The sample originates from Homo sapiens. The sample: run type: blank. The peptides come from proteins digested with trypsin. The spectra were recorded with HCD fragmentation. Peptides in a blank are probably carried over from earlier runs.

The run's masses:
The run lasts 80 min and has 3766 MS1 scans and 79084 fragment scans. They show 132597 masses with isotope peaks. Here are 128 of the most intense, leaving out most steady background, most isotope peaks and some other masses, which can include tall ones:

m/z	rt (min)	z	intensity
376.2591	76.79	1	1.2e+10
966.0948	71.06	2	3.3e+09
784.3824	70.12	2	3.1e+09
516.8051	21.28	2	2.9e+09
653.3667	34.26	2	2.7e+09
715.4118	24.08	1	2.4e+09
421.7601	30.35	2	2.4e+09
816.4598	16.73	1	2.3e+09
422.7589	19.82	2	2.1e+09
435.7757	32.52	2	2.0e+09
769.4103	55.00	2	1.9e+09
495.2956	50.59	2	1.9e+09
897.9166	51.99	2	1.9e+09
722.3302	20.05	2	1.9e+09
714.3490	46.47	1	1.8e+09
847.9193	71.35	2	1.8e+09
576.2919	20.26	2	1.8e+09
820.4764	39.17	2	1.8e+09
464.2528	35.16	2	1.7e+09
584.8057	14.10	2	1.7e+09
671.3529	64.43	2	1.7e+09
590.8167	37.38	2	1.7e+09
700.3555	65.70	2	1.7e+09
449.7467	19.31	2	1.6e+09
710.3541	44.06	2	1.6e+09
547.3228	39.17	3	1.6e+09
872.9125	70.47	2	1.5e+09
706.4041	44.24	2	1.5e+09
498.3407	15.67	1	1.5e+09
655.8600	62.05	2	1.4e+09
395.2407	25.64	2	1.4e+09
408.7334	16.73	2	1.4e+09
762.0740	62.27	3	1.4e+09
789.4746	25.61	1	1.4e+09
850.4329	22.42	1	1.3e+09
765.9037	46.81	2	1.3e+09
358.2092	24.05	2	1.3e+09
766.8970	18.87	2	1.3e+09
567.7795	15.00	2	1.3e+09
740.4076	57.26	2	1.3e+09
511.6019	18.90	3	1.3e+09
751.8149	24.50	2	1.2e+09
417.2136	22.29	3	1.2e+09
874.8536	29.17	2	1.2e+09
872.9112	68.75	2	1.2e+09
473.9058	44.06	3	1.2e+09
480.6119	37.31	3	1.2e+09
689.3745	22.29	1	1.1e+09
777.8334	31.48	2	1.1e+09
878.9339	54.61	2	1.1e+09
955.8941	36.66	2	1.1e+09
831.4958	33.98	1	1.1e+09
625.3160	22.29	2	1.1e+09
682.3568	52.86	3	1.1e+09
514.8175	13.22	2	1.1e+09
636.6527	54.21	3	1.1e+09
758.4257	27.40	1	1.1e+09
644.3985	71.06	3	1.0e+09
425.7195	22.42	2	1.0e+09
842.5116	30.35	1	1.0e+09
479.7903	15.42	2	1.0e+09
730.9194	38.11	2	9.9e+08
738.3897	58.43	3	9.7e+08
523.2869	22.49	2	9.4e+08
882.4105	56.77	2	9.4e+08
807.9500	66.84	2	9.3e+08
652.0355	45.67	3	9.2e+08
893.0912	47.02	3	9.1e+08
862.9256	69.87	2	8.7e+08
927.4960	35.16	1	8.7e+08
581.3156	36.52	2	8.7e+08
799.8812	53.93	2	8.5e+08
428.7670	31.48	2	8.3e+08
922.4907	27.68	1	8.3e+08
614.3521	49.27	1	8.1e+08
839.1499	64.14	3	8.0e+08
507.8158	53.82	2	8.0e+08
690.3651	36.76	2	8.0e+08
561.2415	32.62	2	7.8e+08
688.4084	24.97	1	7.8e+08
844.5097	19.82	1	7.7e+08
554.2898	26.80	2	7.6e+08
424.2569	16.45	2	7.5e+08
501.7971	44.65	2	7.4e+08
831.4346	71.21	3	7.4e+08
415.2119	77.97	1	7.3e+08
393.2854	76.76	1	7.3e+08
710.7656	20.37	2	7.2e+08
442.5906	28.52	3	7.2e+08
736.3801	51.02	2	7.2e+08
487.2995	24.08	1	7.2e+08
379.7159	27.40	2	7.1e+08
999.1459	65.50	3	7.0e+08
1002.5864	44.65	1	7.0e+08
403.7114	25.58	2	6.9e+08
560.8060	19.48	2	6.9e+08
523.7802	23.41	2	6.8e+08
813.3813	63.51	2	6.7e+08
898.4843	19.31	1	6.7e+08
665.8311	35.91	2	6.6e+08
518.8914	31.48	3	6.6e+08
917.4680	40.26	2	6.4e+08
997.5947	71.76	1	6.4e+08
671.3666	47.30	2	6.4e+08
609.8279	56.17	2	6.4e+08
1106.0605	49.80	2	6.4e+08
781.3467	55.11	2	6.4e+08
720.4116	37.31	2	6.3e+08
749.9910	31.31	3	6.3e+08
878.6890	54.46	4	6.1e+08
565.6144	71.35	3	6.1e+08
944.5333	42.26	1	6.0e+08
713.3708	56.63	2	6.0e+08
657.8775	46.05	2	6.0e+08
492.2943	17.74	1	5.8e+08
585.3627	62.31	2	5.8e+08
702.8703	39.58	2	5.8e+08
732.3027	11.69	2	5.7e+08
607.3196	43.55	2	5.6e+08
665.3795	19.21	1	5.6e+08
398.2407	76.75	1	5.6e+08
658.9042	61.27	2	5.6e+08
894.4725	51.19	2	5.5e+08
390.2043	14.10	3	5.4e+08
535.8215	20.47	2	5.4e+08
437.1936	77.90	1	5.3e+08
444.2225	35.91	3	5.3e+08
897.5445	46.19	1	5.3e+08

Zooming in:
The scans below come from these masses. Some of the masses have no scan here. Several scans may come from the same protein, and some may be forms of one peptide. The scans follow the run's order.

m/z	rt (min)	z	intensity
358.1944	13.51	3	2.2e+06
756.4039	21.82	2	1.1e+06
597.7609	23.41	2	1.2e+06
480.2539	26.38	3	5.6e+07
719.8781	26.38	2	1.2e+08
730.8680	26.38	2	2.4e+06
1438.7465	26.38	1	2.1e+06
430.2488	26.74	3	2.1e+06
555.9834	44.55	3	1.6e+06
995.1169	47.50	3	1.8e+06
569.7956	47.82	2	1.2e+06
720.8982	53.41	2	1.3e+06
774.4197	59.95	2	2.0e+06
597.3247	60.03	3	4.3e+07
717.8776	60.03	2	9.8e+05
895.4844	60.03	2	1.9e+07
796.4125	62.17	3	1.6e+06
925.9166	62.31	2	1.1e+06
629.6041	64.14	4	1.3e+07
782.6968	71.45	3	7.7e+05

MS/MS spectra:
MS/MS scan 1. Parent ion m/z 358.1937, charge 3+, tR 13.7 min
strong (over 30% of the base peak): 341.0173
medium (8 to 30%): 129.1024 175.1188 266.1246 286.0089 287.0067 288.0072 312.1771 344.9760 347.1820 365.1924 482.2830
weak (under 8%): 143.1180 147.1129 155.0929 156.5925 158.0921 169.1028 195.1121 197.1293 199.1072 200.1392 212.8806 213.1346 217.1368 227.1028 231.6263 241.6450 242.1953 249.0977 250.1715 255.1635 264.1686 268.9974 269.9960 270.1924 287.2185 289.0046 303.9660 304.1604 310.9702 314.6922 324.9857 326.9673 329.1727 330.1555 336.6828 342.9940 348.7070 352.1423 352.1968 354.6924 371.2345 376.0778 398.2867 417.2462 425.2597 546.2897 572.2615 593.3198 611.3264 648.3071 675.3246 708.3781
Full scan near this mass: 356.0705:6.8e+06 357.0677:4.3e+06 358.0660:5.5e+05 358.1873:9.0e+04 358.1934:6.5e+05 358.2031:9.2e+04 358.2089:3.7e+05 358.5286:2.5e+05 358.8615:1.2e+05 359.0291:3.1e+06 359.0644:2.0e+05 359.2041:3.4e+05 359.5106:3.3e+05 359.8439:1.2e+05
Peak labels: 175.1188 (y1); 312.1771 (y2); 156.5925 (y2^2); 425.2597 (y3); 213.1346 (y3^2); 482.2830 (y4); 241.6450 (y4^2); 611.3264 (y5); 708.3781 (y6); 354.6924 (y6^2); 266.1246 (b2); 365.1924 (b3); 231.6263 (b4^2); 648.3071 (b6); 158.0921 (y1-NH3); 593.3198 (y5-H2O); 249.0977 (b2-NH3); 347.1820 (b3-H2O)
Putative IDs:
* HQVPEGLHR [99%]

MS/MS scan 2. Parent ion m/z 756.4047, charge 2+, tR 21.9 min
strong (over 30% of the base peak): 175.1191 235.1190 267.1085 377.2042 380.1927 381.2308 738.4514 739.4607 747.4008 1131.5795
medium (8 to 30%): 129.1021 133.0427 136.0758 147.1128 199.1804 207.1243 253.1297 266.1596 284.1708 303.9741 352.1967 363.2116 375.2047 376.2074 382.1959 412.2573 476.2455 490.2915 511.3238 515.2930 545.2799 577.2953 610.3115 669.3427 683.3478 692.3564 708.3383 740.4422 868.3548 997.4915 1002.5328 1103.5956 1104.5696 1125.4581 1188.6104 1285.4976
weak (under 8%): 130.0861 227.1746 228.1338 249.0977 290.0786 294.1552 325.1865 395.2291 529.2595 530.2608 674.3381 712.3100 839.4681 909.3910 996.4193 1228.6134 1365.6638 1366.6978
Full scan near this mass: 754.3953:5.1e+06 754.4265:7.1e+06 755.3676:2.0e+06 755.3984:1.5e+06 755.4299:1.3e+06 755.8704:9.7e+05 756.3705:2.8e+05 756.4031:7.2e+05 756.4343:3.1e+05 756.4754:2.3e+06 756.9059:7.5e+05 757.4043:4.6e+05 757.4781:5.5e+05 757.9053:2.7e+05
Peak labels: 147.1128 (y1); 284.1708 (y2); 381.2308 (y3); 997.4915 (y8); 515.2930 (b5); 839.4681 (b8); 1002.5328 (b9); 1131.5795 (b10); 1228.6134 (b11); 1365.6638 (b12); 683.3478 (b12^2); 129.1021 (y1-H2O); 130.0861 (y1-NH3); 266.1596 (y2-H2O); 363.2116 (y3-H2O); 674.3381 (b12-H2O^2); 747.4008 (precursor-H2O^2); 325.1865 (int. PLN); 136.0758 (imm. Y)
Putative IDs:
* ASLSRPLNYEPHK [99%]
Probably mixed in: ILC[Carbamidomethyl]EQC[Carbamidomethyl]MTSNQK [z=2] - 227.1746 (b2); 476.2455 (y4); 577.2953 (y5); 996.4193 (y8); 1125.4581 (y9); 1285.4976 (y10)

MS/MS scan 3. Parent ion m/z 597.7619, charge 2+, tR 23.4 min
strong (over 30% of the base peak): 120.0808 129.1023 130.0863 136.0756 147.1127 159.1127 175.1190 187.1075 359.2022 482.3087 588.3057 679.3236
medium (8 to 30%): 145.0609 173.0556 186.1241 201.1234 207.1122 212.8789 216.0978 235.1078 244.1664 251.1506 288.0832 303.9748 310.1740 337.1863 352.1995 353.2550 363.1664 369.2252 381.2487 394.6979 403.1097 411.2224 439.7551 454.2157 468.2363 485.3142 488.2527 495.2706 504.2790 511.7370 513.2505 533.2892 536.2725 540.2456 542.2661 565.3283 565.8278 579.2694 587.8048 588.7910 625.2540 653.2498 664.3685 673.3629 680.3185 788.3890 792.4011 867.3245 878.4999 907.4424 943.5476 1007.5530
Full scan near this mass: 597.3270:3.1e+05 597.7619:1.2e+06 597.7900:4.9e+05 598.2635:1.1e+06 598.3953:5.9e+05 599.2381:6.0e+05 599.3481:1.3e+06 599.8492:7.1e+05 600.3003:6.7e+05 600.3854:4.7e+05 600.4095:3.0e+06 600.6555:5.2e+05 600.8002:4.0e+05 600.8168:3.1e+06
Peak labels: 147.1127 (y1); 310.1740 (y2); 411.2224 (y3); 542.2661 (y4); 679.3236 (y5); 792.4011 (y6); 907.4424 (y7); 454.2157 (y7^2); 511.7370 (y8^2); 540.2456 (y9^2); 173.0556 (b2); 288.0832 (b3); 403.1097 (b4); 653.2498 (b6); 129.1023 (y1-H2O); 130.0863 (y1-NH3); 867.3245 (b8-H2O); 145.0609 (a2); 625.2540 (a6); 136.0756 (imm. Y)
Putative IDs:
* DGN[Deamidated]DLHMTYK [99%]

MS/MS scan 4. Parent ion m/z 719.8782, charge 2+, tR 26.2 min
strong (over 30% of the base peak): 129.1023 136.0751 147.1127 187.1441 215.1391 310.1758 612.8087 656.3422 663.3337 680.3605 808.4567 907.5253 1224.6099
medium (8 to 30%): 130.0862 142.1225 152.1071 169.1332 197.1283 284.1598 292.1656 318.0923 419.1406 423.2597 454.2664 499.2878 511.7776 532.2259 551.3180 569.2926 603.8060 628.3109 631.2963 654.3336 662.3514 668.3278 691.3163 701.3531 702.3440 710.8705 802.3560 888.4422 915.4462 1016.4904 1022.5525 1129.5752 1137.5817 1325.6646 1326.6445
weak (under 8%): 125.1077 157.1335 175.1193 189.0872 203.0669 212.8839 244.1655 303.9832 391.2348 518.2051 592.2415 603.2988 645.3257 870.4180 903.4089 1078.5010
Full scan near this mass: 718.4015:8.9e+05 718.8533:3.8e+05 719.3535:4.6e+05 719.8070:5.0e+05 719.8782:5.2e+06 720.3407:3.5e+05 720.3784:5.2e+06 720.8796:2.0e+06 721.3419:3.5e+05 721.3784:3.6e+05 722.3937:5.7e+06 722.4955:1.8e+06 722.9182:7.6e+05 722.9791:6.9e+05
Peak labels: 147.1127 (y1); 310.1758 (y2); 423.2597 (y3); 551.3180 (y4); 680.3605 (y5); 808.4567 (y6); 907.5253 (y7); 454.2664 (y7^2); 1022.5525 (y8); 511.7776 (y8^2); 1137.5817 (y9); 569.2926 (y9^2); 1224.6099 (y10); 612.8087 (y10^2); 1325.6646 (y11); 663.3337 (y11^2); 215.1391 (b2); 532.2259 (b5); 631.2963 (b6); 1016.4904 (b9); 1129.5752 (b10); 129.1023 (y1-H2O); 130.0862 (y1-NH3); 292.1656 (y2-H2O); 662.3514 (y5-H2O); 603.8060 (y10-H2O^2); 654.3336 (y11-H2O^2); 197.1283 (b2-H2O); 284.1598 (b3-H2O); 870.4180 (b8-H2O); 187.1441 (a2); 603.2988 (a6); 710.8705 (precursor-H2O^2); 189.0872 (int. TS); 203.0669 (int. SD); 318.0923 (int. SDD); 419.1406 (int. TSDD); 499.2878 (int. KEQI); 136.0751 (imm. Y)
Putative IDs:
* LTSDDVKEQIYK [99%]

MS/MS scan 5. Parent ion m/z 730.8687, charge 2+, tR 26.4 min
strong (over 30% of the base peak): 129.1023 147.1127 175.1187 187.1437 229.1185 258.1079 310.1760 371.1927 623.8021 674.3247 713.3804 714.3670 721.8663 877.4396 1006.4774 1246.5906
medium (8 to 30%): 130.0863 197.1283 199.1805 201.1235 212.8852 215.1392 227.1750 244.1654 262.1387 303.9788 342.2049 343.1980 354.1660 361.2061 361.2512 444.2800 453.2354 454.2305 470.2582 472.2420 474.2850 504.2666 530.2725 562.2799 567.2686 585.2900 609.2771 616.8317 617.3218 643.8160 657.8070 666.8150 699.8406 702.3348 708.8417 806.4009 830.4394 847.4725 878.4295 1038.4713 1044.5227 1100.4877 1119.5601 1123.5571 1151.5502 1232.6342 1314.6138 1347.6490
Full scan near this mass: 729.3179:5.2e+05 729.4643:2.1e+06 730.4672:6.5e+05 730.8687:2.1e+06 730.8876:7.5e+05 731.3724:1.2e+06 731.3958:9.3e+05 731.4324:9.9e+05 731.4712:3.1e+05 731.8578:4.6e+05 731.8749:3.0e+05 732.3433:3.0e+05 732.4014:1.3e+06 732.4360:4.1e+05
Relative to scan 4, this peptide measures about 21.98 Da heavier. Recurring here: scan 4's b2, y1 and y2. Moved by the same mass: that scan's b9 to 1038.4713, b10 to 1151.5502, y5 to 702.3348, y6 to 830.4394, y8 to 1044.5227.
Peak labels: 147.1127 (y1); 310.1760 (y2); 702.3348 (y5); 830.4394 (y6); 1044.5227 (y8); 1246.5906 (y10); 623.8021 (y10^2); 1347.6490 (y11); 674.3247 (y11^2); 215.1392 (b2); 1038.4713 (b9); 1151.5502 (b10); 1314.6138 (b11); 657.8070 (b11^2); 129.1023 (y1-H2O); 130.0863 (y1-NH3); 197.1283 (b2-H2O); 371.1927 (b7-H2O^2); 567.2686 (b10-H2O^2); 187.1437 (a2); 1123.5571 (a10); 721.8663 (precursor-H2O^2); 343.1980 (int. DVK)
Putative IDs:
* LTSDDVKEQIYK + a sodium ion in place of a proton (+21.982 Da) (site open) [90%]

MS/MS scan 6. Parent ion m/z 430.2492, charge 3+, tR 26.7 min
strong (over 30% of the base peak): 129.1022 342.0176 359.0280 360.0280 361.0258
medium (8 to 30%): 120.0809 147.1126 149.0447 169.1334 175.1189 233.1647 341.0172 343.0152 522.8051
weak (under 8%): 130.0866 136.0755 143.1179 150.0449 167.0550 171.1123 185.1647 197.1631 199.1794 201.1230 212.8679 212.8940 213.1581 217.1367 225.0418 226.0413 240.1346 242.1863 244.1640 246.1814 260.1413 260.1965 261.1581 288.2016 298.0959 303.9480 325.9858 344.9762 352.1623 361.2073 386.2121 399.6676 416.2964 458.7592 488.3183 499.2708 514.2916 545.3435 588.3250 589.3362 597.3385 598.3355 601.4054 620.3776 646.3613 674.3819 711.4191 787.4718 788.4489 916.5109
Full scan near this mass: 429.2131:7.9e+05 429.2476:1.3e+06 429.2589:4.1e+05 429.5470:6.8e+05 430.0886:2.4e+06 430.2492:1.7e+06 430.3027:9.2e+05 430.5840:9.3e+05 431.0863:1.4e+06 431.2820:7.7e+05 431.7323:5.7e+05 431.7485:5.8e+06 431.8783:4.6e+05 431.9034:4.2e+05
Peak labels: 147.1126 (y1); 416.2964 (y3); 545.3435 (y4); 674.3819 (y5); 787.4718 (y6); 916.5109 (y7); 458.7592 (y7^2); 522.8051 (y8^2); 588.3250 (y9^2); 129.1022 (y1-H2O); 130.0866 (y1-NH3); 514.2916 (y8-NH3^2); 597.3385 (b5-H2O); 217.1367 (a2)
Putative IDs:
* LMKELEEIRK [85%]
* none of these [15%]

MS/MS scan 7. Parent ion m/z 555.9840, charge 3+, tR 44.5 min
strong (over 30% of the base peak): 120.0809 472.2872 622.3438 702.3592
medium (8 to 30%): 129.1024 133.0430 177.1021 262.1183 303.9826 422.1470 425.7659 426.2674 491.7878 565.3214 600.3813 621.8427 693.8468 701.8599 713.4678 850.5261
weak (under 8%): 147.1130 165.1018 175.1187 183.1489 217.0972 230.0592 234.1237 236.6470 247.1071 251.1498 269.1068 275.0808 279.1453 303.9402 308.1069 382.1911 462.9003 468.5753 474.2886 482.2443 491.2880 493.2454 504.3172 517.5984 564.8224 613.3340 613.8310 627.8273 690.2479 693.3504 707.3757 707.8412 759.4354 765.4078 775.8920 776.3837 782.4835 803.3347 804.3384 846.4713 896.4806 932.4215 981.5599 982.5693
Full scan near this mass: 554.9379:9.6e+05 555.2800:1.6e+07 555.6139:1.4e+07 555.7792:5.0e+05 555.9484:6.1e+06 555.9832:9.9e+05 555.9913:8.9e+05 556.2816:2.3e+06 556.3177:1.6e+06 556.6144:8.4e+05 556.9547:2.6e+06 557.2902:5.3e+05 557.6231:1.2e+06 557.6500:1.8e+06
Peak labels: 147.1130 (y1); 504.3172 (y4); 759.4354 (y7); 846.4713 (y8); 707.3757 (b6); 129.1024 (y1-H2O); 613.3340 (int. PASPFL); 120.0809 (imm. F)
Putative IDs:
* IQTQHVLSPASPFLK [90%]
Probably mixed in: GGFC[Carbamidomethyl]NFMHLKPISR [z=3] - 175.1187 (y1); 262.1183 (b3); 422.1470 (b4); 472.2872 (y4); 600.3813 (y5); 713.4678 (y6); 850.5261 (y7); 981.5599 (y8)

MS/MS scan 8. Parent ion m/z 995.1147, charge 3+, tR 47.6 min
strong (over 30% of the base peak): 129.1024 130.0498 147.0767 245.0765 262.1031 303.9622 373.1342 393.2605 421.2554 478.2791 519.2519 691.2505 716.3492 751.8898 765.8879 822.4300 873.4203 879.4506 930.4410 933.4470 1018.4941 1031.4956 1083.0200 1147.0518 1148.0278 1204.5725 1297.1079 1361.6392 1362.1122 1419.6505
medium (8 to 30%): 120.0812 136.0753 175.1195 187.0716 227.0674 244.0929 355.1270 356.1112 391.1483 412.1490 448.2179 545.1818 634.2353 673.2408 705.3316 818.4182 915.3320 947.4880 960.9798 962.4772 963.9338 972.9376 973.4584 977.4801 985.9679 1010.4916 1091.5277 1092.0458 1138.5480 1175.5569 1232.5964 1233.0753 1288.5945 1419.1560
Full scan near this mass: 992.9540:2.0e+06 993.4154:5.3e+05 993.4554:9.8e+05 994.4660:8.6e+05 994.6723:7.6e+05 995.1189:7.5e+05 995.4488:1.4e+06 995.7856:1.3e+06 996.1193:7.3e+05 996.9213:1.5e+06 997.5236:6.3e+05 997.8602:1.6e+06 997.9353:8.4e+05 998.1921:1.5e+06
Peak labels: 147.0767 (y1); 262.1031 (y2); 391.1483 (y3); 634.2353 (y6); 691.2505 (y7); 421.2554 (b4); 478.2791 (b5); 818.4182 (b8); 933.4470 (b9); 716.3492 (b13^2); 765.8879 (b14^2); 822.4300 (b15^2); 879.4506 (b16^2); 960.9798 (b17^2); 1018.4941 (b18^2); 1083.0200 (b19^2); 1147.0518 (b20^2); 1175.5569 (b21^2); 1232.5964 (b23^2); 1297.1079 (b24^2); 1361.6392 (b25^2); 1419.1560 (b26^2); 130.0498 (y1-NH3); 244.0929 (y2-H2O); 245.0765 (y2-NH3); 373.1342 (y3-H2O); 673.2408 (y7-H2O); 1138.5480 (b20-NH3^2); 1288.5945 (b24-NH3^2); 393.2605 (a4); 187.0716 (int. GE); 136.0753 (imm. Y); 1419.6505 (b26^2+i)
Putative IDs:
* GLLHGPQDDLRDNVLNYDEQGGGEEDQ [99%]

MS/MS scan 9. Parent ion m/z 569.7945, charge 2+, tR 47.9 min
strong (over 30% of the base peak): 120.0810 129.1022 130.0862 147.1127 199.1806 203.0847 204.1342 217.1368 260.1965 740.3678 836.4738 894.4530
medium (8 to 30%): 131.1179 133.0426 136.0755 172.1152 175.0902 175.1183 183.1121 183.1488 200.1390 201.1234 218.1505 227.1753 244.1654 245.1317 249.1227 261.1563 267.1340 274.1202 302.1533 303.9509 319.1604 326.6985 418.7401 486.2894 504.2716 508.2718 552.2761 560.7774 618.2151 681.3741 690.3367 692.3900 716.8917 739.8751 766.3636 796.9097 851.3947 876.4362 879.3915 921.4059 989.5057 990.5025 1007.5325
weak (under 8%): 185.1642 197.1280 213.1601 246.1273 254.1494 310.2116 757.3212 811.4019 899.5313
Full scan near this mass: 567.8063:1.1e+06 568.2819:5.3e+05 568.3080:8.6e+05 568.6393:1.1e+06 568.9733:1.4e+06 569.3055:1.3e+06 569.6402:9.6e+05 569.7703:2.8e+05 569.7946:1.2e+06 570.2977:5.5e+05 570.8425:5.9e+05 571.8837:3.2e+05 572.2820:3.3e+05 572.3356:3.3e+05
Peak labels: 147.1127 (y1); 260.1965 (y2); 508.2718 (y4); 692.3900 (y6); 894.4530 (y8); 1007.5325 (y9); 504.2716 (y9^2); 245.1317 (b2); 879.3915 (b8); 129.1022 (y1-H2O); 130.0862 (y1-NH3); 876.4362 (y8-H2O); 990.5025 (y9-NH3); 217.1368 (a2); 851.3947 (a8)
Putative IDs:
* MISDAIPELK and a sodium ion in place of a proton (+21.982 Da), position not fixed by the fragments [90%]

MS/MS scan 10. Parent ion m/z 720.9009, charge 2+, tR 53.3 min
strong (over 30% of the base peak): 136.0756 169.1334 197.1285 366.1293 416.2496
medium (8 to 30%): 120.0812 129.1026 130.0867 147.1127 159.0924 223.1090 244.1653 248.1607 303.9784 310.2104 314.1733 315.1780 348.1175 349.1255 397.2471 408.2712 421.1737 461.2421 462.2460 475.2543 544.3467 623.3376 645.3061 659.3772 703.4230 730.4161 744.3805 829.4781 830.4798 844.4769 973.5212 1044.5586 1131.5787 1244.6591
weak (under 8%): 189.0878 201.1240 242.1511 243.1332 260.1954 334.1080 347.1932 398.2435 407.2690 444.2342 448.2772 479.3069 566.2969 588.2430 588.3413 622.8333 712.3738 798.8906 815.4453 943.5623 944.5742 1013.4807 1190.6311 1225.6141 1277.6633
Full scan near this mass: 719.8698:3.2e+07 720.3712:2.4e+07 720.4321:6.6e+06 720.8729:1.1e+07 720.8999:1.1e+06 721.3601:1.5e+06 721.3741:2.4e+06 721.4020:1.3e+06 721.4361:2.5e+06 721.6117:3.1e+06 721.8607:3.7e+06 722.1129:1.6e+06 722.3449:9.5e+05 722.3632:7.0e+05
Peak labels: 147.1127 (y1); 248.1607 (y2); 416.2496 (y4); 544.3467 (y5); 730.4161 (y6); 844.4769 (y7); 973.5212 (y8); 1044.5586 (y9); 1131.5787 (y10); 566.2969 (y10^2); 1244.6591 (y11); 622.8333 (y11^2); 197.1285 (b2); 310.2104 (b3); 397.2471 (b4); 129.1026 (y1-H2O); 130.0867 (y1-NH3); 398.2435 (y4-H2O); 1277.6633 (b12-NH3); 169.1334 (a2); 712.3738 (precursor-NH3^2); 201.1240 (int. IS); 159.0924 (imm. W)
Putative IDs:
* PVISAENWKPATK [99%]

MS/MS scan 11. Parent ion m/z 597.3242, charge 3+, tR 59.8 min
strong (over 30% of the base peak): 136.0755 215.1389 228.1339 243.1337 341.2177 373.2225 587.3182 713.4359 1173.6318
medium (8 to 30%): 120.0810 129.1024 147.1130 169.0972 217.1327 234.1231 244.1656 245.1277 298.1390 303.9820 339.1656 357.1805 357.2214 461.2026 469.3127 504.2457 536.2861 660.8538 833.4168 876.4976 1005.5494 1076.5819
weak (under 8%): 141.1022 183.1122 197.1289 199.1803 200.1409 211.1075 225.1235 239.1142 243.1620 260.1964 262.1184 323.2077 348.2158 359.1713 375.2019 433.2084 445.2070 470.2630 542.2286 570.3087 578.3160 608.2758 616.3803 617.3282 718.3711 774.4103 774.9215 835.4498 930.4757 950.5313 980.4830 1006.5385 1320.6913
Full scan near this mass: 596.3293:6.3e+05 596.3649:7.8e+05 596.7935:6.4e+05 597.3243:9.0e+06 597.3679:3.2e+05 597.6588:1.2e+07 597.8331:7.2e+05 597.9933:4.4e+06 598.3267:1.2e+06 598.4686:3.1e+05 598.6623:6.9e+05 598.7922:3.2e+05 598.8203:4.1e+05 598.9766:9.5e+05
Peak labels: 147.1130 (y1); 244.1656 (y2); 341.2177 (y3); 469.3127 (y4); 616.3803 (y5); 713.4359 (y6); 357.2214 (y6^2); 876.4976 (y7); 1005.5494 (y8); 1076.5819 (y9); 1173.6318 (y10); 587.3182 (y10^2); 1320.6913 (y11); 660.8538 (y11^2); 774.4103 (y13^2); 243.1337 (b2); 470.2630 (b4); 617.3282 (b5); 129.1024 (y1-H2O); 323.2077 (y3-H2O); 578.3160 (y10-H2O^2); 225.1235 (b2-H2O); 215.1389 (a2); 141.1022 (int. PA-CO); 169.0972 (int. PA); 200.1409 (int. IN-CO); 217.1327 (int. FP-CO); 228.1339 (int. IN); 234.1231 (int. NF-CO); 245.1277 (int. FP); 262.1184 (int. NF); 298.1390 (int. PAE); 359.1713 (int. NFP); 373.2225 (int. PFK); 375.2019 (int. INF); 445.2070 (int. FPAE); 461.2026 (int. PAEY); 504.2457 (int. EINF); 536.2861 (int. YPFK); 120.0810 (imm. F); 136.0755 (imm. Y)
Putative IDs:
* IEINFPAEYPFKPPK [99%]

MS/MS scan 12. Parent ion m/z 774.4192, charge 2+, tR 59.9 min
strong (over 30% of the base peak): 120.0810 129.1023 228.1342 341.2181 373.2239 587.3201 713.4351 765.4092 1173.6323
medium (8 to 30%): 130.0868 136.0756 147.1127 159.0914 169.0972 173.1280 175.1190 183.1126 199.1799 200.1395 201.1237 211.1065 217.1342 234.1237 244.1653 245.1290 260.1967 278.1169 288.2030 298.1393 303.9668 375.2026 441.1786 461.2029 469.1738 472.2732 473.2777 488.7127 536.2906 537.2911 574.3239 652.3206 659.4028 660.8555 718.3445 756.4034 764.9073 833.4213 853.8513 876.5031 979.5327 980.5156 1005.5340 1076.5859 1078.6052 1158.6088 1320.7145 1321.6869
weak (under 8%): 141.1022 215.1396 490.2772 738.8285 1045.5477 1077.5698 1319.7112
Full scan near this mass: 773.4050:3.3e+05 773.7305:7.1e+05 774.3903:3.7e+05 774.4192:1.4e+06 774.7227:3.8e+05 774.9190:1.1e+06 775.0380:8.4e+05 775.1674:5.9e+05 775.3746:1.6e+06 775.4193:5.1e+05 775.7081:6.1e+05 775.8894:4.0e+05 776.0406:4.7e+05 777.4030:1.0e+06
Against scan 11, the neutral mass is about 242.13 Da lighter. Shared peaks include scan 11's y6, y7, y8, y9, y10, y10^2, y11 and y11^2. Shifted by that mass: that scan's b4 to 228.1342 (b2 here), b5 to 375.2026 (b3 here).
Peak labels: 147.1127 (y1); 244.1653 (y2); 341.2181 (y3); 713.4351 (y6); 876.5031 (y7); 1005.5340 (y8); 1076.5859 (y9); 1173.6323 (y10); 587.3201 (y10^2); 1320.7145 (y11); 660.8555 (y11^2); 228.1342 (b2); 375.2026 (b3); 129.1023 (y1-H2O); 130.0868 (y1-NH3); 211.1065 (b2-NH3); 200.1395 (a2); 765.4092 (precursor-H2O^2); 141.1022 (int. PA-CO); 169.0972 (int. PA); 217.1342 (int. FP-CO); 245.1290 (int. FP); 298.1393 (int. PAE); 373.2239 (int. PFK); 461.2029 (int. PAEY); 536.2906 (int. YPFK); 120.0810 (imm. F); 136.0756 (imm. Y)
Putative IDs:
* INFPAEYPFKPPK [99%]

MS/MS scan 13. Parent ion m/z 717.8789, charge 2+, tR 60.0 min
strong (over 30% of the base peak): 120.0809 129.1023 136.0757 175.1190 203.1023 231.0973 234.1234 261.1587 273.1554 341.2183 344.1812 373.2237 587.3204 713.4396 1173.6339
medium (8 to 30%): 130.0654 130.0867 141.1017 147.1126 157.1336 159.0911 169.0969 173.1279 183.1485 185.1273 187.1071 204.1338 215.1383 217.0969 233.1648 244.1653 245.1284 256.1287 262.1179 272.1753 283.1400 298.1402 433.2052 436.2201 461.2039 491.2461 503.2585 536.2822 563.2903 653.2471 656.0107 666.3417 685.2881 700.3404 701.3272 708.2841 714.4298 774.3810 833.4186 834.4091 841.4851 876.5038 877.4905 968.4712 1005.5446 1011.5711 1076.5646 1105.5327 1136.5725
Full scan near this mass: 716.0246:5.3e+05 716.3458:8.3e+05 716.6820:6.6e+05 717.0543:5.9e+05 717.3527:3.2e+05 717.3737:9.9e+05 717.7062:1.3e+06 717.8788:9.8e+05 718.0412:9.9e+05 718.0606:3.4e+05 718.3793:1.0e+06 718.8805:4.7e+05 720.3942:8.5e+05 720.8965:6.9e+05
Against scan 12, the neutral mass is about 113.08 Da lighter. Shared peaks include that scan's y2, y3, y6, y7, y8, y9, y10 and y10^2. Shifted by that mass: scan 12's b3 to 262.1179 (b2 here).
Peak labels: 147.1126 (y1); 244.1653 (y2); 341.2183 (y3); 713.4396 (y6); 876.5038 (y7); 1005.5446 (y8); 1076.5646 (y9); 1173.6339 (y10); 587.3204 (y10^2); 262.1179 (b2); 129.1023 (y1-H2O); 130.0867 (y1-NH3); 234.1234 (a2); 298.1402 (int. PAE); 373.2237 (int. PFK); 461.2039 (int. PAEY); 120.0809 (imm. F); 136.0757 (imm. Y)
Putative IDs:
* NFPAEYPFKPPK [99%]

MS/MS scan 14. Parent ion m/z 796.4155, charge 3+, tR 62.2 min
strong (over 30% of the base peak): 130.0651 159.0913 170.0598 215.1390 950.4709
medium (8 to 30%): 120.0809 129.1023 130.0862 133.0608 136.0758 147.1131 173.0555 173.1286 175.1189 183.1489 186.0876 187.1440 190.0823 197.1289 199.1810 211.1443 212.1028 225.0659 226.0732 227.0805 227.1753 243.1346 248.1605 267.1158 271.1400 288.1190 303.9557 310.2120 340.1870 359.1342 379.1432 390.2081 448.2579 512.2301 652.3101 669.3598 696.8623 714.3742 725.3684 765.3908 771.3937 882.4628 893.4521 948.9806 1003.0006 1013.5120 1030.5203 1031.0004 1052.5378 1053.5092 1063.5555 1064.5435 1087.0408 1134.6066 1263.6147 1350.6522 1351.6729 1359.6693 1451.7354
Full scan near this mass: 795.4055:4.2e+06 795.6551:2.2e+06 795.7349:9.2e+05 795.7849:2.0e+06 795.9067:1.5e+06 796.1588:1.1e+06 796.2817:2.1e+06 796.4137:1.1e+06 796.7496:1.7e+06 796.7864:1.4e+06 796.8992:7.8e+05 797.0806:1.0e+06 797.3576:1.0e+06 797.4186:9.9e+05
Peak labels: 147.1131 (y1); 248.1605 (y2); 714.3742 (y6); 1359.6693 (y13); 948.9806 (y18^2); 1030.5203 (y19^2); 1087.0408 (y20^2); 215.1390 (b2); 129.1023 (y1-H2O); 130.0862 (y1-NH3); 882.4628 (y17-H2O^2); 197.1289 (b2-H2O); 310.2120 (b3-H2O); 187.1440 (a2); 136.0758 (imm. Y)
Putative IDs:
* LTLYDIAHTPGVAADLSHIETK and a sodium ion in place of a proton (+21.982 Da), position not fixed by the fragments [40%]
* none of these [60%]

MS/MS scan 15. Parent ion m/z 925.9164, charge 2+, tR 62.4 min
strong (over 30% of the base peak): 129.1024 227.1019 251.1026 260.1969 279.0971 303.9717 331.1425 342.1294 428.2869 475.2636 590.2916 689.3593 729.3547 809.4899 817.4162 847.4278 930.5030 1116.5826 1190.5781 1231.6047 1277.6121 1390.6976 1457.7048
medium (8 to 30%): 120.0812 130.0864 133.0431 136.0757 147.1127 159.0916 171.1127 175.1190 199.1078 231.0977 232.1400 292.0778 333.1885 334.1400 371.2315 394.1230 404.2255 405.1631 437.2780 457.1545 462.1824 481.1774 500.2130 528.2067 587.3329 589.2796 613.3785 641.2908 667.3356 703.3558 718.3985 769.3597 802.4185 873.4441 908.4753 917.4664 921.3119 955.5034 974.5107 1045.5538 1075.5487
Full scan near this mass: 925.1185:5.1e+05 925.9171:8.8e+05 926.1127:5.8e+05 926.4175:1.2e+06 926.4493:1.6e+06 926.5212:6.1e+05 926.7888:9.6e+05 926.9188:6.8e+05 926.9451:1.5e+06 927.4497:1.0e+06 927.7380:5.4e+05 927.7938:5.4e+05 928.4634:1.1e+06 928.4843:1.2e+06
Peak labels: 175.1190 (y1); 232.1400 (y2); 333.1885 (y3); 404.2255 (y4); 475.2636 (y5); 590.2916 (y6); 689.3593 (y7); 817.4162 (y8); 930.5030 (y9); 1116.5826 (y10); 1231.6047 (y11); 1457.7048 (y13); 729.3547 (y13^2); 279.0971 (b2); 394.1230 (b3); 251.1026 (a2); 342.1294 (int. DPE); 457.1545 (int. DPED); 528.2067 (int. PEDW); 641.2908 (int. PEDWL); 136.0757 (imm. Y); 159.0916 (imm. W)
Putative IDs:
* DYDPEDWLQVDAATGR [99%]

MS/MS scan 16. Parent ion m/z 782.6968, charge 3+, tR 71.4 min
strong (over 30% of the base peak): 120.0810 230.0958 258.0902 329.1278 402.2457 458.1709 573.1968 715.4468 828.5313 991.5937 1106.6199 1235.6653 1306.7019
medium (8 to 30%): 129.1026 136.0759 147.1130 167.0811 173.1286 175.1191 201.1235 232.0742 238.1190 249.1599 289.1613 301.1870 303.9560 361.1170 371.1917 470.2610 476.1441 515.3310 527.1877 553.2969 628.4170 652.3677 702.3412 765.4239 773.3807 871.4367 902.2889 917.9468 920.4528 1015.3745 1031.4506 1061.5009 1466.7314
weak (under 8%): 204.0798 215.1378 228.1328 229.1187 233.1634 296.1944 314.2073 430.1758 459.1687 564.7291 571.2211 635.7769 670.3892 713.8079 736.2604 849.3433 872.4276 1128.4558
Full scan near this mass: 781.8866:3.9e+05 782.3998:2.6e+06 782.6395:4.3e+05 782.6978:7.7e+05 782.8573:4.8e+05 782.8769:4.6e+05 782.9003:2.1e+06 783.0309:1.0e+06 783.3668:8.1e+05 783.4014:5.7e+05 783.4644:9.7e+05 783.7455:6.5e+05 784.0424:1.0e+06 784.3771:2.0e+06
Peak labels: 147.1130 (y1); 301.1870 (y3); 702.3412 (y7); 773.3807 (y8); 920.4528 (y9); 902.2889 (b7); 1015.3745 (b8); 1128.4558 (b9); 564.7291 (b9^2); 713.8079 (b12^2); 129.1026 (y1-H2O); 120.0810 (imm. F)
Putative IDs:
* C[Pyro-carbamidomethyl]HDFQC[Carbamidomethyl]ALLANLFASEGQPGK [35%]
* none of these [65%]

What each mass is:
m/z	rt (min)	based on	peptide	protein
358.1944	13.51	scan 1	HQVPEGLHR	CDH15
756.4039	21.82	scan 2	ASLSRPLNYEPHK	NUSAP1
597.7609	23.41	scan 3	DGN[Deamidated]DLHMTYK	DNAJA2
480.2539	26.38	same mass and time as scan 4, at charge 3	LTSDDVKEQIYK	RPS13
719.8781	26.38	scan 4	LTSDDVKEQIYK	RPS13
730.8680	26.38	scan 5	LTSDDVKEQIYK and a sodium ion in place of a proton (+21.982 Da), position not fixed by the fragments	RPS13
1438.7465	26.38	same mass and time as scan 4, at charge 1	LTSDDVKEQIYK	RPS13
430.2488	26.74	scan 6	LMKELEEIRK	UBE2L3 (or a close relative)
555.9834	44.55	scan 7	IQTQHVLSPASPFLK	CDH15
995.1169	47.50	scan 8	GLLHGPQDDLRDNVLNYDEQGGGEEDQ	CDH15
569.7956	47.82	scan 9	MISDAIPELK and a sodium ion in place of a proton (+21.982 Da), position not fixed by the fragments	MDH2
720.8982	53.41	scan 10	PVISAENWKPATK	UBE2L3 (or a close relative)
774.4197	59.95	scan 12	INFPAEYPFKPPK	UBE2L3
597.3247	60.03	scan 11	IEINFPAEYPFKPPK	UBE2L3
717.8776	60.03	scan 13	NFPAEYPFKPPK	UBE2L3
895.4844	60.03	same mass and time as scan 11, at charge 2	IEINFPAEYPFKPPK	UBE2L3
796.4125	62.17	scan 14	LTLYDIAHTPGVAADLSHIETK, carrying a sodium ion in place of a proton (+21.982 Da) at an undetermined site (only a guess)	MDH2, if the peptide is right
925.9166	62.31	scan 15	DYDPEDWLQVDAATGR	CDH15
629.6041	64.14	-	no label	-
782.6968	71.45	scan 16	C[Pyro-carbamidomethyl]HDFQC[Carbamidomethyl]ALLANLFASEGQPGK (only a guess)	C11orf54, if the peptide is right

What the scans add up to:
- Scans 1, 7, 8 and 15: 4 peptides of Cadherin-15 (CDH15, P55291). These scans cover residues 415-445, 548-556 and 638-664 of its 814 residues.
- Scans 6, 10, 11, 12 and 13: 5 peptides of Ubiquitin-conjugating enzyme E2 L3 (UBE2L3, P68036). These scans cover residues 7-16, 53-67 and 88-100 of its 154 residues. 2 of the peptides could also come from a close relative.